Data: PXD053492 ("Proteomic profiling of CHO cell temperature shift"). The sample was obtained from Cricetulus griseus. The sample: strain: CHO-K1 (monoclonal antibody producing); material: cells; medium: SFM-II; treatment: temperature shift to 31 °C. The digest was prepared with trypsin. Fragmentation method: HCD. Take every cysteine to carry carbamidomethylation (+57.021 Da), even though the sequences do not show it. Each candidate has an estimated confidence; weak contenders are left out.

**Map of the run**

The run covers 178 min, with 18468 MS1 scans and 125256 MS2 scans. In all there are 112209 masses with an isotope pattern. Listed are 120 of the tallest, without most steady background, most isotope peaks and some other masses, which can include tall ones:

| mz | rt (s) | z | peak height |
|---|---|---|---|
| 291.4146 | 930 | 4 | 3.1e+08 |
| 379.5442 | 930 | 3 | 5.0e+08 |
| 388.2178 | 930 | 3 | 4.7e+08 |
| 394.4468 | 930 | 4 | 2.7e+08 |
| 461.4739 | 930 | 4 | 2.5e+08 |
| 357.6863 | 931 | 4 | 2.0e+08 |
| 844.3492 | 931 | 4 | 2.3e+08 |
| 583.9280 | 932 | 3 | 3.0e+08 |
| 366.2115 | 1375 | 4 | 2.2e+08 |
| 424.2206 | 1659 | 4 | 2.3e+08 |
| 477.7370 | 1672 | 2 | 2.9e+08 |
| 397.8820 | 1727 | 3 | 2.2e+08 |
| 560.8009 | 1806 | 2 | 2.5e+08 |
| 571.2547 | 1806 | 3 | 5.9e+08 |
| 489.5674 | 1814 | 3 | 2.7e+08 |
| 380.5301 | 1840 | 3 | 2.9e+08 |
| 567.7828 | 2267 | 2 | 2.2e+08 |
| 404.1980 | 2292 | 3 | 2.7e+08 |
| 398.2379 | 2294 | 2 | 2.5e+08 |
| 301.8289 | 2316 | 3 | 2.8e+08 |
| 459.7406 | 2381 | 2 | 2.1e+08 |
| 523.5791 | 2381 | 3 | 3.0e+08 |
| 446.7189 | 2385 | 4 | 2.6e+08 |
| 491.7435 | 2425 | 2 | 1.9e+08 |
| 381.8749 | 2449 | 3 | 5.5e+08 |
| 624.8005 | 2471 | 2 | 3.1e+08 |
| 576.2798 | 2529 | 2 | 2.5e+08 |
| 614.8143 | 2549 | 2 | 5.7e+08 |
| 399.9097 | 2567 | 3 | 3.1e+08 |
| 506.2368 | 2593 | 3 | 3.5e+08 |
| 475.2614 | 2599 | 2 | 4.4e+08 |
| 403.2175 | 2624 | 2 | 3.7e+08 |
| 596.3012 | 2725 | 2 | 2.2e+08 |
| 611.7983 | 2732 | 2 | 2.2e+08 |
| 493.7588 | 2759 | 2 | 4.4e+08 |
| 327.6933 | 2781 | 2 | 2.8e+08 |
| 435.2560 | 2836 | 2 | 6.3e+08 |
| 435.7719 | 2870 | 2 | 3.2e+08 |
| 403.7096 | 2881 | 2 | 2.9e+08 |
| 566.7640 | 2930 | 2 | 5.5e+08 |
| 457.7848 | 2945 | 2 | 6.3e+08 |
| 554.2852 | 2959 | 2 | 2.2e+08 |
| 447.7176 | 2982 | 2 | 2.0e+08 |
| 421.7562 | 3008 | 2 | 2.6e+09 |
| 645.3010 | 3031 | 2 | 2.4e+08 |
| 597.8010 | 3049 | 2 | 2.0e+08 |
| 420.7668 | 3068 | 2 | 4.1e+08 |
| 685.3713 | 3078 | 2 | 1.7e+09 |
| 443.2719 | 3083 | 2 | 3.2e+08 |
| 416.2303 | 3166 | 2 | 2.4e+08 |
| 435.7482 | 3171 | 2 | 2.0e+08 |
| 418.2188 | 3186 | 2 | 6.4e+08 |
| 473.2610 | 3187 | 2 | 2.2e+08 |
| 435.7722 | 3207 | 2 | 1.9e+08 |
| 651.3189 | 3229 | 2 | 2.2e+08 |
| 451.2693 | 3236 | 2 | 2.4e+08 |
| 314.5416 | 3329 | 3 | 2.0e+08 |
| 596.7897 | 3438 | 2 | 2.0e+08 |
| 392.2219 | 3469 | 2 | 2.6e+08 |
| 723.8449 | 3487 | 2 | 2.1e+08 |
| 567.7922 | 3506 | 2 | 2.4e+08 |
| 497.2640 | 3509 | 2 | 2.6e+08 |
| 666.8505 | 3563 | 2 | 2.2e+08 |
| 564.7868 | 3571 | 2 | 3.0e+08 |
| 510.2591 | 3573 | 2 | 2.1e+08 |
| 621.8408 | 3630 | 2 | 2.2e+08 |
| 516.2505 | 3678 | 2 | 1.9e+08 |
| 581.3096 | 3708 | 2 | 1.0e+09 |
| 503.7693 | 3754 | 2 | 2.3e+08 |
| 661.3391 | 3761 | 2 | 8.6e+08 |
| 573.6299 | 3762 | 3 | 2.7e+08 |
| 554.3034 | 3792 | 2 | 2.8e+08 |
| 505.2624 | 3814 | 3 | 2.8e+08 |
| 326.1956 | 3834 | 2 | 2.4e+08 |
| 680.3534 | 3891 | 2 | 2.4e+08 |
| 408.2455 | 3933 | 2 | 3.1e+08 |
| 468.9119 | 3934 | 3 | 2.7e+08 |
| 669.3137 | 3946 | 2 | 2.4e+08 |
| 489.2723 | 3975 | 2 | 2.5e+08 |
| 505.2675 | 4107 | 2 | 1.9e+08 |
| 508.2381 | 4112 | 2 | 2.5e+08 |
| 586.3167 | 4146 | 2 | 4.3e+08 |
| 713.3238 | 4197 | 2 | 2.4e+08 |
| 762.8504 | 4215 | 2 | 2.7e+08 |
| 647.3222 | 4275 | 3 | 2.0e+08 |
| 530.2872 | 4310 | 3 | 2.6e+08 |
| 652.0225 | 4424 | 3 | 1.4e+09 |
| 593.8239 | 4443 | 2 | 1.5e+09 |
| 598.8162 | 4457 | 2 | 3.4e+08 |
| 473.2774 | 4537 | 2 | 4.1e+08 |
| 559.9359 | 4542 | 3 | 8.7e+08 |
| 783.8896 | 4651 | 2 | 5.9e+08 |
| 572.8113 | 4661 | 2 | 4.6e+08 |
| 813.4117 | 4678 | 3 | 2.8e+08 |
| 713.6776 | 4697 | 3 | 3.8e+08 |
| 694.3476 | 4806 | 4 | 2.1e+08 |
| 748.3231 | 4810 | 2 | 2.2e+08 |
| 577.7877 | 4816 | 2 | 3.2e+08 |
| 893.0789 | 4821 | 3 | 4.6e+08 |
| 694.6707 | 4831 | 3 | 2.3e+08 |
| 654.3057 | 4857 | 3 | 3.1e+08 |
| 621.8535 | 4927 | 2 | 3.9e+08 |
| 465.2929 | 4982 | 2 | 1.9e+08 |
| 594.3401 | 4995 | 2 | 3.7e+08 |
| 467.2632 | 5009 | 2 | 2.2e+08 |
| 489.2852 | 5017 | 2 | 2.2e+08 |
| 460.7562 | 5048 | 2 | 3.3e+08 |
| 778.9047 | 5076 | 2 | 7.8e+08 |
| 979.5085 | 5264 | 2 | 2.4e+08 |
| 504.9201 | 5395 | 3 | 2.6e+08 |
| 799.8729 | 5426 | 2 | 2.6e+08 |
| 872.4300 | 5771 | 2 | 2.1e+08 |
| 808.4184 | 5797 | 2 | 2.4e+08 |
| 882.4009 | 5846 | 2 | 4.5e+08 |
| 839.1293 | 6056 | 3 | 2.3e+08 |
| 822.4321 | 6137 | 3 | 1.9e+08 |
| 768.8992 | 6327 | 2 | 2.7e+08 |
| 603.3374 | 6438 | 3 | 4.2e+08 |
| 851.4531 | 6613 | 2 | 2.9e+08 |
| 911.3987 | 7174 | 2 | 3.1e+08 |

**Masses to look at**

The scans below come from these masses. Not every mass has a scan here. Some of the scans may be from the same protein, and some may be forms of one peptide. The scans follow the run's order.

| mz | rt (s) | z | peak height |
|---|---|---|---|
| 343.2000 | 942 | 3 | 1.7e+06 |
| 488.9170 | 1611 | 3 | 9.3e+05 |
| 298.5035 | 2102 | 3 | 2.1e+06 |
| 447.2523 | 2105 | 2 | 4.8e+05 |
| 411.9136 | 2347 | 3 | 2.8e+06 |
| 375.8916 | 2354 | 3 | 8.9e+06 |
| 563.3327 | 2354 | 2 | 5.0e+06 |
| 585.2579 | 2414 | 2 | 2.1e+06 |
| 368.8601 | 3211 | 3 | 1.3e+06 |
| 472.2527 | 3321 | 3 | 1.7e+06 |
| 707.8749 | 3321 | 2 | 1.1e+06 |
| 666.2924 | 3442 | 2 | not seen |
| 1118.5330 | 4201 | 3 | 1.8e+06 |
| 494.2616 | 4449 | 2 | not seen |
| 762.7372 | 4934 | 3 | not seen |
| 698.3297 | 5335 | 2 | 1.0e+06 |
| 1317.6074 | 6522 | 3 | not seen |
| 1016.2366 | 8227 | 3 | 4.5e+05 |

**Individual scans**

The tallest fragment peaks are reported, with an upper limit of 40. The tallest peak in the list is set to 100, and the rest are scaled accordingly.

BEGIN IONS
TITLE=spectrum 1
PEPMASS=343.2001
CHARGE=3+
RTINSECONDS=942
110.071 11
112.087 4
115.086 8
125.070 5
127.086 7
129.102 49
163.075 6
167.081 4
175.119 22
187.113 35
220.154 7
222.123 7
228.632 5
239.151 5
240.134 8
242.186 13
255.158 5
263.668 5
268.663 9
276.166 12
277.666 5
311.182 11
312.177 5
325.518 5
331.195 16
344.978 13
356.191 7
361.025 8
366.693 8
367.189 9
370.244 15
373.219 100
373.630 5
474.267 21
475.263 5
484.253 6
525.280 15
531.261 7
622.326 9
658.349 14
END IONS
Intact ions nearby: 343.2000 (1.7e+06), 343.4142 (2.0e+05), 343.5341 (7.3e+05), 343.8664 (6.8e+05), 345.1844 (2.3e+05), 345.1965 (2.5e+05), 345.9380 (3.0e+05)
Match: LKQPSTPTR 99%
Source protein: Dual specificity mitogen-activated protein kinase kinase 2 (Map2k2, A0A8C2M187)
Annotation: 112.09 -> R-NH3 immonium, 175.12 -> y1, 187.11 -> y3++, 228.63 -> y4-H2O++, 242.19 -> b2, 268.66 -> b5-H2O++, 276.17 -> y2, 277.67 -> b5++, 356.19 -> y3-NH3, 370.24 -> b3, 373.22 -> y3, 474.27 -> y4, 658.35 -> y6

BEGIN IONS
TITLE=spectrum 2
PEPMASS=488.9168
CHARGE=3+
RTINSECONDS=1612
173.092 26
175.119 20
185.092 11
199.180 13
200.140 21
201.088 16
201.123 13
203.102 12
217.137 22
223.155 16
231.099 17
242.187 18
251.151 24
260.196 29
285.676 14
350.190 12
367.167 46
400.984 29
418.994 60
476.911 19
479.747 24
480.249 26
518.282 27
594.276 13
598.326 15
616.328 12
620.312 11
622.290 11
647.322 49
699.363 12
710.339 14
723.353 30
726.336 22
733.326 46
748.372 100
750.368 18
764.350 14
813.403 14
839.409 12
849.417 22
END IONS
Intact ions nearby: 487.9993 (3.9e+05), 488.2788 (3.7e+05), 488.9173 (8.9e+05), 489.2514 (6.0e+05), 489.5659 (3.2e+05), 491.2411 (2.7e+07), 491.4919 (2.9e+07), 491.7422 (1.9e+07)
Match: LKSGETTTEEEIK 99%
Source protein: Medium-chain acyl-CoA ligase ACSF2, mitochondrial (Acsf2, G3HBE7)
Annotation: 242.19 -> b2, 260.20 -> y2, 350.19 -> b7-H2O++, 518.28 -> y4, 594.28 -> b11-H2O++, 616.33 -> b6, 647.32 -> y5, 699.36 -> b7-H2O, 748.37 -> y6, 849.42 -> y7

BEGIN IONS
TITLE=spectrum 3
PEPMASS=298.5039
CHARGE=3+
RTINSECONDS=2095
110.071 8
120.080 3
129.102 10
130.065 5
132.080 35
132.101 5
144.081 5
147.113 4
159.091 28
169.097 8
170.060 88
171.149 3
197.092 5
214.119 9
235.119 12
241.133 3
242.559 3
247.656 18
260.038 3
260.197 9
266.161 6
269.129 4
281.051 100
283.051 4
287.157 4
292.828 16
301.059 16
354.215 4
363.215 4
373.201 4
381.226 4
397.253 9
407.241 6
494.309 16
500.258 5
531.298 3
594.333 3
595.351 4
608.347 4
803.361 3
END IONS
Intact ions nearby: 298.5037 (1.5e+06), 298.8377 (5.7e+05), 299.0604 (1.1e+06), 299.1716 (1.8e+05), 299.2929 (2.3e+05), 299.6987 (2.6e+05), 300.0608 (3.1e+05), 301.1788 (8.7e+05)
Match: WVNPHKL 99%
Source protein: Glucose-6-phosphate 1-dehydrogenase (G6PD, O55044)
Annotation: 110.07 -> H immonium, 132.10 -> y1, 159.09 -> W immonium, 247.66 -> y4++, 260.20 -> y2, 292.83 -> precursor-NH3+++, 354.22 -> y6++, 363.22 -> internal PHK, 397.25 -> y3, 494.31 -> y4, 608.35 -> y5

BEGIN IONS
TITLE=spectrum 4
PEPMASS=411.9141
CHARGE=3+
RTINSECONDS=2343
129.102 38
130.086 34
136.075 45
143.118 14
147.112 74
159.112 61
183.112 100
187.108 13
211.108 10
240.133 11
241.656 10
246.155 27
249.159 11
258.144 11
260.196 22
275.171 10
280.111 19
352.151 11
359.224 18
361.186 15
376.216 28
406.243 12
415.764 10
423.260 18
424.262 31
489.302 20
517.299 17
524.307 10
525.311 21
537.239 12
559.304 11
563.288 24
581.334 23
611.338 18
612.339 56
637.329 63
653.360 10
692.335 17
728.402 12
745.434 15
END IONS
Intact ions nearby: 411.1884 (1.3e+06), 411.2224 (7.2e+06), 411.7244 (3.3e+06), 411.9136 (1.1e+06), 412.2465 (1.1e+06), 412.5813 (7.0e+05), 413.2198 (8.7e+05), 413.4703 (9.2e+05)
Match: KRLEAFLTQK 90%
Source protein: Dual specificity mitogen-activated protein kinase kinase 2 (Map2k2, A0A8C2M187)
Annotation: 129.10 -> y1-H2O, 130.09 -> y1-NH3, 147.11 -> y1, 258.14 -> y2-NH3, 275.17 -> y2, 376.22 -> y3, 406.24 -> precursor-NH3+++, 489.30 -> y4, 581.33 -> b5-NH3, 728.40 -> b6-NH3, 745.43 -> b6

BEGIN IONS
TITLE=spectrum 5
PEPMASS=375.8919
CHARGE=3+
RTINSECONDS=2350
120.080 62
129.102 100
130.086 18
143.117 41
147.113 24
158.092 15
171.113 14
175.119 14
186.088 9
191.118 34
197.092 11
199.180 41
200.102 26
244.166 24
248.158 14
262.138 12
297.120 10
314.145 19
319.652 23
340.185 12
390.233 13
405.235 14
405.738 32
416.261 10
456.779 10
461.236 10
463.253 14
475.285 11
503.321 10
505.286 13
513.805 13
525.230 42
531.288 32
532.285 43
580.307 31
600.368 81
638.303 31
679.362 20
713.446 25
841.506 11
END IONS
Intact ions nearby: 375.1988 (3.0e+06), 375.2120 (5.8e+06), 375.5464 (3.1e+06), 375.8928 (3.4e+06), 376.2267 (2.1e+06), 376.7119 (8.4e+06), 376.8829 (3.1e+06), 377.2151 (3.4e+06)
Match: VNAQLPLKDK 99%
Source protein: Dephospho-CoA kinase domain-containing protein (Dcakd, G3HLM0)
Annotation: 129.10 -> y1-H2O, 130.09 -> y1-NH3, 147.11 -> y1, 197.09 -> b2-NH3, 262.14 -> y2, 314.15 -> internal NAQ, 390.23 -> y3, 456.78 -> y8++, 503.32 -> y4, 505.29 -> y9-NH3++, 513.81 -> y9++, 600.37 -> y5, 713.45 -> y6, 841.51 -> y7

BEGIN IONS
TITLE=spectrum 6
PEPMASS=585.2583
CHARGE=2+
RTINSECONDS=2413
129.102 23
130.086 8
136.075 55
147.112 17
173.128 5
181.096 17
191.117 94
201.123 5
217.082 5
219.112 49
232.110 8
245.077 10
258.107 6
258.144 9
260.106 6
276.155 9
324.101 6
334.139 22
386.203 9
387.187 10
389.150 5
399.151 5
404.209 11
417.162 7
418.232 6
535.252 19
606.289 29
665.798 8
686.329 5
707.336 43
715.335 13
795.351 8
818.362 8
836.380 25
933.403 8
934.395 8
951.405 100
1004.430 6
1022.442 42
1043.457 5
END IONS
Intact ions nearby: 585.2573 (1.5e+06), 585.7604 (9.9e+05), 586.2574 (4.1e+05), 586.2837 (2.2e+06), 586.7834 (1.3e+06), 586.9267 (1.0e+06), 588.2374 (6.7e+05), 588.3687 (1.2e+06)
Match: FADETAMQEK 99%
Source protein: PrdX deacylase domain-containing protein 1 (LOC100765635, A0A061IQT4)
Annotation: 129.10 -> y1-H2O, 130.09 -> y1-NH3, 147.11 -> y1, 191.12 -> a2, 217.08 -> internal DE-CO, 219.11 -> b2, 232.11 -> internal MQ-CO, 245.08 -> internal DE, 258.11 -> internal QE, 258.14 -> y2-H2O, 260.11 -> internal MQ, 276.16 -> y2, 334.14 -> b3, 386.20 -> y3-H2O, 387.19 -> y3-NH3, 389.15 -> internal MQE, 404.21 -> y3, 417.16 -> internal ADET, 535.25 -> y4, 606.29 -> y5, 707.34 -> y6, 818.36 -> y7-H2O, 836.38 -> y7, 933.40 -> y8-H2O, 951.41 -> y8, 1004.43 -> y9-H2O, 1022.44 -> y9

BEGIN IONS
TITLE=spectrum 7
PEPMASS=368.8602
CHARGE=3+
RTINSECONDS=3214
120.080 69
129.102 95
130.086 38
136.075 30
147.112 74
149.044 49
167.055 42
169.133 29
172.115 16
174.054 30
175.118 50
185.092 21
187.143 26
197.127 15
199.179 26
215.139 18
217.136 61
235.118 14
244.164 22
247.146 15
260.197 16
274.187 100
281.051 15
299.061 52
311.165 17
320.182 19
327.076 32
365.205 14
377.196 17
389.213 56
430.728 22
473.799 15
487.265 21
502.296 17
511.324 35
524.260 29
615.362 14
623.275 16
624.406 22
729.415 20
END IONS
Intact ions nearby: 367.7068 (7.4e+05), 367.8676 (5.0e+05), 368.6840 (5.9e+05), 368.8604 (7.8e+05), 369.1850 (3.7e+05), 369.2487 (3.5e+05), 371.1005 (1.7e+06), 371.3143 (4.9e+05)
Match: MLMNHAFIK 99%
Source protein: Dual specificity mitogen-activated protein kinase kinase 2 (Map2k2, A0A8C2M187)
Annotation: 120.08 -> F immonium, 129.10 -> y1-H2O, 130.09 -> y1-NH3, 147.11 -> y1, 217.14 -> a2, 260.20 -> y2, 365.21 -> y6++, 430.73 -> y7++, 487.27 -> y8++, 615.36 -> y5, 729.42 -> y6

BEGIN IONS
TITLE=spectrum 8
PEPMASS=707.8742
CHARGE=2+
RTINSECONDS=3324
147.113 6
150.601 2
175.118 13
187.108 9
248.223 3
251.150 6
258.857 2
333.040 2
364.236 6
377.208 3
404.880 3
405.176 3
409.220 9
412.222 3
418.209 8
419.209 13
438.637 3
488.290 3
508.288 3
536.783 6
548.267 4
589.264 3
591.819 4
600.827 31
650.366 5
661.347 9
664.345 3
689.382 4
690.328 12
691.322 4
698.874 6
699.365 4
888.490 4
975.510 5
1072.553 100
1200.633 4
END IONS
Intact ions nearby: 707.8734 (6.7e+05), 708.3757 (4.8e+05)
Match: DVKPSNILVNCR 99%
Source protein: Dual specificity mitogen-activated protein kinase kinase 2 (Map2k2, A0A8C2M187)
Annotation: 175.12 -> y1, 187.11 -> a2, 412.22 -> internal PSNI, 536.78 -> y9++, 548.27 -> y4, 591.82 -> y10-H2O++, 600.83 -> y10++, 650.37 -> y11++, 661.35 -> y5, 698.87 -> precursor-H2O++, 699.37 -> precursor-NH3++, 888.49 -> y7, 975.51 -> y8, 1072.55 -> y9, 1200.63 -> y10

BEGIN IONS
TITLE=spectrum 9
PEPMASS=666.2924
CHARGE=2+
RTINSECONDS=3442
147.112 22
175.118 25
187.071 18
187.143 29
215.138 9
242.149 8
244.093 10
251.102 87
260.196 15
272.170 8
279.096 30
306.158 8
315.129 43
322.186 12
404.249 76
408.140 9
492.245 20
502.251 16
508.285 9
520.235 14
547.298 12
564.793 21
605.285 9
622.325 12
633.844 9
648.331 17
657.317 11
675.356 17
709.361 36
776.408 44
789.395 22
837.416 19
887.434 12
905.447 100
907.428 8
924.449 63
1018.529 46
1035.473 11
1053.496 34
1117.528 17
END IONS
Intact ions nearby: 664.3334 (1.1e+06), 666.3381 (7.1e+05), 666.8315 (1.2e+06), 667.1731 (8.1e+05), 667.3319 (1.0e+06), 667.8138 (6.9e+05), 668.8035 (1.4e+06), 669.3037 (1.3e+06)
Match: DYESQSNSVFR 99%
Source protein: Chloride channel CLIC-like protein 1 (Clcc1, A0A9J7FA35)
Annotation: 175.12 -> y1, 251.10 -> a2, 279.10 -> b2, 322.19 -> y2, 408.14 -> b3, 508.29 -> y4, 622.33 -> y5, 709.36 -> y6, 837.42 -> y7, 907.43 -> y8-NH3, 924.45 -> y8, 1035.47 -> y9-H2O, 1053.50 -> y9
Likely also present: ADQIETQQLMR, 2+, precursor 666.83. Ions: 187.07 -> b2, 306.16 -> y2, 315.13 -> b3, 547.30 -> y4, 675.36 -> y5, 776.41 -> y6, 905.45 -> y7, 1018.53 -> y8

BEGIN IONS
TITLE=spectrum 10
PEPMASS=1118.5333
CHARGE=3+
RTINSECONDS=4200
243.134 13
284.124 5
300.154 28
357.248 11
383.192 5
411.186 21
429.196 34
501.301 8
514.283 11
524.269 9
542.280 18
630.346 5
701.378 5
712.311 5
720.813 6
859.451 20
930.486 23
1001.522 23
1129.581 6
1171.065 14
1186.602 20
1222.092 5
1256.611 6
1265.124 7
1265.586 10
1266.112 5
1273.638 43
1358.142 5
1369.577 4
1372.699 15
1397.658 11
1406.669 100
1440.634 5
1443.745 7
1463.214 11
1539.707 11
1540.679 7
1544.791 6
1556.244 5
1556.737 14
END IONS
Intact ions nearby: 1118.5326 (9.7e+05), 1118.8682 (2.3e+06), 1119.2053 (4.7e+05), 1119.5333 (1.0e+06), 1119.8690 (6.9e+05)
Match: EIGELPGESTPTEHSSSATAVSGQAAGTAEGSPIK 99%
Source protein: Chloride channel CLIC-like protein 1 (Clcc1, A0A9J7FA35)
Annotation: 243.13 -> b2, 284.12 -> internal PGE, 300.15 -> b3, 357.25 -> y3, 411.19 -> b4-H2O, 429.20 -> b4, 501.30 -> y5, 514.28 -> a5, 524.27 -> b5-H2O, 542.28 -> b5, 630.35 -> y6, 701.38 -> y7, 859.45 -> y9, 930.49 -> y10, 1001.52 -> y11, 1129.58 -> y12, 1171.07 -> y25++, 1186.60 -> y13, 1256.61 -> y14-NH3, 1273.64 -> y14, 1358.14 -> y29++, 1372.70 -> y15, 1397.66 -> y30-H2O++, 1406.67 -> y30++, 1443.75 -> y16, 1463.21 -> y31++, 1544.79 -> y17, 1556.24 -> y33++, 1556.74 -> y33++ isotope

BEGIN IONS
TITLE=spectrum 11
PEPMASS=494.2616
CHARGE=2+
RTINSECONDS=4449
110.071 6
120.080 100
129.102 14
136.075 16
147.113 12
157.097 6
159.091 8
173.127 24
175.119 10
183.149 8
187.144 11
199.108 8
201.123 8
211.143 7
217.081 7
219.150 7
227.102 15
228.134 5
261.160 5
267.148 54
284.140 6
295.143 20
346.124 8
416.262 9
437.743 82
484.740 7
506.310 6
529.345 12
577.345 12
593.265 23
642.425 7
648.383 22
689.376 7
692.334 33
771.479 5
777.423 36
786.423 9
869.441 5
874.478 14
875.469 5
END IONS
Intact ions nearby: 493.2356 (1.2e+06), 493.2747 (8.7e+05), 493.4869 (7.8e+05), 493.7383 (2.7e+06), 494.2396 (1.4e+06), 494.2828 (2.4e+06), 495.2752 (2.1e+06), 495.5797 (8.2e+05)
Match: no peptide assigned
Seems to contain ions of: LPEAAFLAR, 2+, precursor 494.28. Ions: 175.12 -> y1, 211.14 -> b2, 506.31 -> y4, 577.35 -> y5, 648.38 -> y6, 777.42 -> y7, 874.48 -> y8

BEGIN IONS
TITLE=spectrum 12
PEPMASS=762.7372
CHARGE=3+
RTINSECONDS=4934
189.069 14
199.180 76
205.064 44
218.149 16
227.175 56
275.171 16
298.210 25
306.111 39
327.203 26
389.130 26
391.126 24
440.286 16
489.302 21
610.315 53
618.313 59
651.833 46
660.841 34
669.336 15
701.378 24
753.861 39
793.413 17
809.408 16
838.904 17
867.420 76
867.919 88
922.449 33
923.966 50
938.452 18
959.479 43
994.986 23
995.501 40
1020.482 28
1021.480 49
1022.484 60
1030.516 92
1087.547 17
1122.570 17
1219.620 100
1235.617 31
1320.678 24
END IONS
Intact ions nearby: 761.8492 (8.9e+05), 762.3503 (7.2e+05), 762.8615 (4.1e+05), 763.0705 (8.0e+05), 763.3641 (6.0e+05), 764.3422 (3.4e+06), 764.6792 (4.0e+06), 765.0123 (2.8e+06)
Match: LLAAALGYSERPDVEPDTLQK 90%
Source protein: DIS3-like exonuclease 2 (Dis3l2, A0A9J7GSM0)
Annotation: 199.18 -> a2, 227.18 -> b2, 275.17 -> y2, 298.21 -> b3, 327.20 -> internal LAAA, 440.29 -> b5, 489.30 -> y4, 701.38 -> y6, 793.41 -> b15++, 838.90 -> y14++, 867.42 -> y15++, 867.92 -> y15++ isotope, 923.97 -> y16++, 959.48 -> y17++, 994.99 -> y18++, 1030.52 -> y19++

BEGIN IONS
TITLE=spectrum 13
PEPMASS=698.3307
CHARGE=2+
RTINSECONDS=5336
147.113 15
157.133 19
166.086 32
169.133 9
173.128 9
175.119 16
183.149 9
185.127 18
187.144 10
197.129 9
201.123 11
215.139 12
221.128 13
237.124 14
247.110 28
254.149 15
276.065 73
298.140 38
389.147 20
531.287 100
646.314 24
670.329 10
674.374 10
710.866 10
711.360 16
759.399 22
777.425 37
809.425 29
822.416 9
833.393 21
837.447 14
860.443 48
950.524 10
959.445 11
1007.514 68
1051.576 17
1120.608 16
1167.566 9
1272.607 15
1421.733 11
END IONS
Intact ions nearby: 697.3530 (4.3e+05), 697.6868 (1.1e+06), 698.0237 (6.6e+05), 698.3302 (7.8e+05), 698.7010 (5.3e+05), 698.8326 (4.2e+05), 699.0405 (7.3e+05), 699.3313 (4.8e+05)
Match: DCIFTIDPSTAR 99%
Source protein: DIS3-like exonuclease 2 (Dis3l2, A0A9J7GSM0)
Annotation: 175.12 -> y1, 187.14 -> internal TI-CO, 197.13 -> internal TI-H2O, 215.14 -> internal TI, 276.07 -> b2, 389.15 -> b3, 531.29 -> y5, 646.31 -> y6, 759.40 -> y7, 860.44 -> y8, 1007.51 -> y9, 1120.61 -> y10

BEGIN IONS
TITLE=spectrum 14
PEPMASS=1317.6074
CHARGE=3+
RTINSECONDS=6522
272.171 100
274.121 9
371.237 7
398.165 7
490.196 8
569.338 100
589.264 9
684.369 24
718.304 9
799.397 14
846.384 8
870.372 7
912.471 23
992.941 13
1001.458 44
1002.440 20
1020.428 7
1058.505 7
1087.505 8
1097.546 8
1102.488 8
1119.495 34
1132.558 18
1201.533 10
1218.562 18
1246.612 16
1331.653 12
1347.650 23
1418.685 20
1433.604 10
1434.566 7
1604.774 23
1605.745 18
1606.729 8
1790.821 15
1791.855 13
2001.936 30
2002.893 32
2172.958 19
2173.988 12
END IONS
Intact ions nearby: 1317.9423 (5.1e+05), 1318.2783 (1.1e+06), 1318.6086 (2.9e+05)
Match: CISEVETSNVVLGQYVGNPNGEGEATNGYLDDPTVPR 99%
Source protein: Glucose-6-phosphate 1-dehydrogenase (G6PD, O55044)
Annotation: 272.17 -> y2, 274.12 -> b2, 371.24 -> y3, 398.17 -> internal PNGE, 490.20 -> b4, 569.34 -> y5, 589.26 -> b5, 684.37 -> y6, 718.30 -> b6, 799.40 -> y7, 912.47 -> y8, 992.94 -> y19-NH3++, 1001.46 -> y19++, 1020.43 -> b9, 1058.51 -> y9-NH3, 1119.50 -> b10, 1132.56 -> y10, 1201.53 -> b11-NH3, 1218.56 -> b11, 1246.61 -> y11, 1331.65 -> b12, 1347.65 -> y12, 1418.69 -> y13, 1604.77 -> y15, 1790.82 -> y17, 2001.94 -> y19, 2172.96 -> y21

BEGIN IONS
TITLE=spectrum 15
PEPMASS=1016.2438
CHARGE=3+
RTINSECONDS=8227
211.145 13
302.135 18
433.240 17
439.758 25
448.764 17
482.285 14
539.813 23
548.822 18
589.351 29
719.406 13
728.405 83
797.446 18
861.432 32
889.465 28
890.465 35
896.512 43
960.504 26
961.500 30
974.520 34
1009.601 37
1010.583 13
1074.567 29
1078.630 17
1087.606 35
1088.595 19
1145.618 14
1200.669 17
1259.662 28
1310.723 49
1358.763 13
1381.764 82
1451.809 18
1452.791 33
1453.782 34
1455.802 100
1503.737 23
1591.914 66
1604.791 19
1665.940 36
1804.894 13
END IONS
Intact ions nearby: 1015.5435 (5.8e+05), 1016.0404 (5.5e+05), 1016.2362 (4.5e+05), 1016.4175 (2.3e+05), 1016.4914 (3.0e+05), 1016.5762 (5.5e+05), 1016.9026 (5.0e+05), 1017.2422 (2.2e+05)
Match: RLPDLTTVISVDAPLPGTLLLDDVVAAGSK 90%
Source protein: Medium-chain acyl-CoA ligase ACSF2, mitochondrial (Acsf2, G3HBE7)
Annotation: 211.15 -> internal LP, 302.14 -> internal SVD, 433.24 -> y5, 439.76 -> b8-H2O++, 448.76 -> b8++, 539.81 -> b10-H2O++, 548.82 -> b10++, 589.35 -> b11-H2O++, 719.41 -> y15-H2O++, 728.41 -> y15++, 797.45 -> b7, 861.43 -> y9, 896.51 -> b8, 974.52 -> y10, 1009.60 -> b9, 1078.63 -> b10-H2O, 1087.61 -> y11, 1200.67 -> y12, 1310.72 -> b12, 1358.76 -> y14, 1381.76 -> b13, 1455.80 -> y15, 1591.91 -> b15, 1665.94 -> y17

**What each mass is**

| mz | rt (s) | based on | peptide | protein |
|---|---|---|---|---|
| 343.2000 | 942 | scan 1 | LKQPSTPTR | Map2k2 |
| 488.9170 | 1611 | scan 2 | LKSGETTTEEEIK | Acsf2 |
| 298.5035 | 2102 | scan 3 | WVNPHKL | G6PD |
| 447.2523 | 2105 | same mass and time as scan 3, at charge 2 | WVNPHKL | G6PD |
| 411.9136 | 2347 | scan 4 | KRLEAFLTQK | Map2k2 |
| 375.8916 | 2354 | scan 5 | VNAQLPLKDK | Dcakd |
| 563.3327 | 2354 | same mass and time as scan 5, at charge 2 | VNAQLPLKDK | Dcakd |
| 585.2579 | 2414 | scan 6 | FADETAMQEK | PrdX deacylase domain-containing protein 1 (A0A061IQT4) |
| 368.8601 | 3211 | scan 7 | MLMNHAFIK | Map2k2 |
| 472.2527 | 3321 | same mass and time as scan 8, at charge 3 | DVKPSNILVNCR | Map2k2 |
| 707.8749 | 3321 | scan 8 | DVKPSNILVNCR | Map2k2 |
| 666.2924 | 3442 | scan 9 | DYESQSNSVFR | Clcc1 |
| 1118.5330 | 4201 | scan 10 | EIGELPGESTPTEHSSSATAVSGQAAGTAEGSPIK | Clcc1 |
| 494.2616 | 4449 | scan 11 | not assigned | - |
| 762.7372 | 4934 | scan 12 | LLAAALGYSERPDVEPDTLQK | Dis3l2 |
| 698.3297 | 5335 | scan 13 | DCIFTIDPSTAR | Dis3l2 |
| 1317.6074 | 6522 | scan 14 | CISEVETSNVVLGQYVGNPNGEGEATNGYLDDPTVPR | G6PD |
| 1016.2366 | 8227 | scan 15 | RLPDLTTVISVDAPLPGTLLLDDVVAAGSK | Acsf2 |

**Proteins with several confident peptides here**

- Scans 1, 4, 7 and 8: 4 peptides of Dual specificity mitogen-activated protein kinase kinase 2 (Map2k2, A0A8C2M187). These scans cover residues 52-61, 194-205, 362-370 and 389-397 of its 400 residues.
- Scans 2 and 15: 2 peptides of Medium-chain acyl-CoA ligase ACSF2, mitochondrial (Acsf2, G3HBE7). These scans cover residues 209-238 and 558-570 of its 615 residues.
- Scans 3 and 14: 2 peptides of Glucose-6-phosphate 1-dehydrogenase (G6PD, O55044). These scans cover residues 294-330 and 509-515 of its 515 residues.
- Scans 9 and 10: 2 peptides of Chloride channel CLIC-like protein 1 (Clcc1, A0A9J7FA35). These scans cover residues 120-130 and 506-540 of its 575 residues.
- Scans 12 and 13: 2 peptides of DIS3-like exonuclease 2 (Dis3l2, A0A9J7GSM0). These scans cover residues 389-400 and 726-746 of its 890 residues.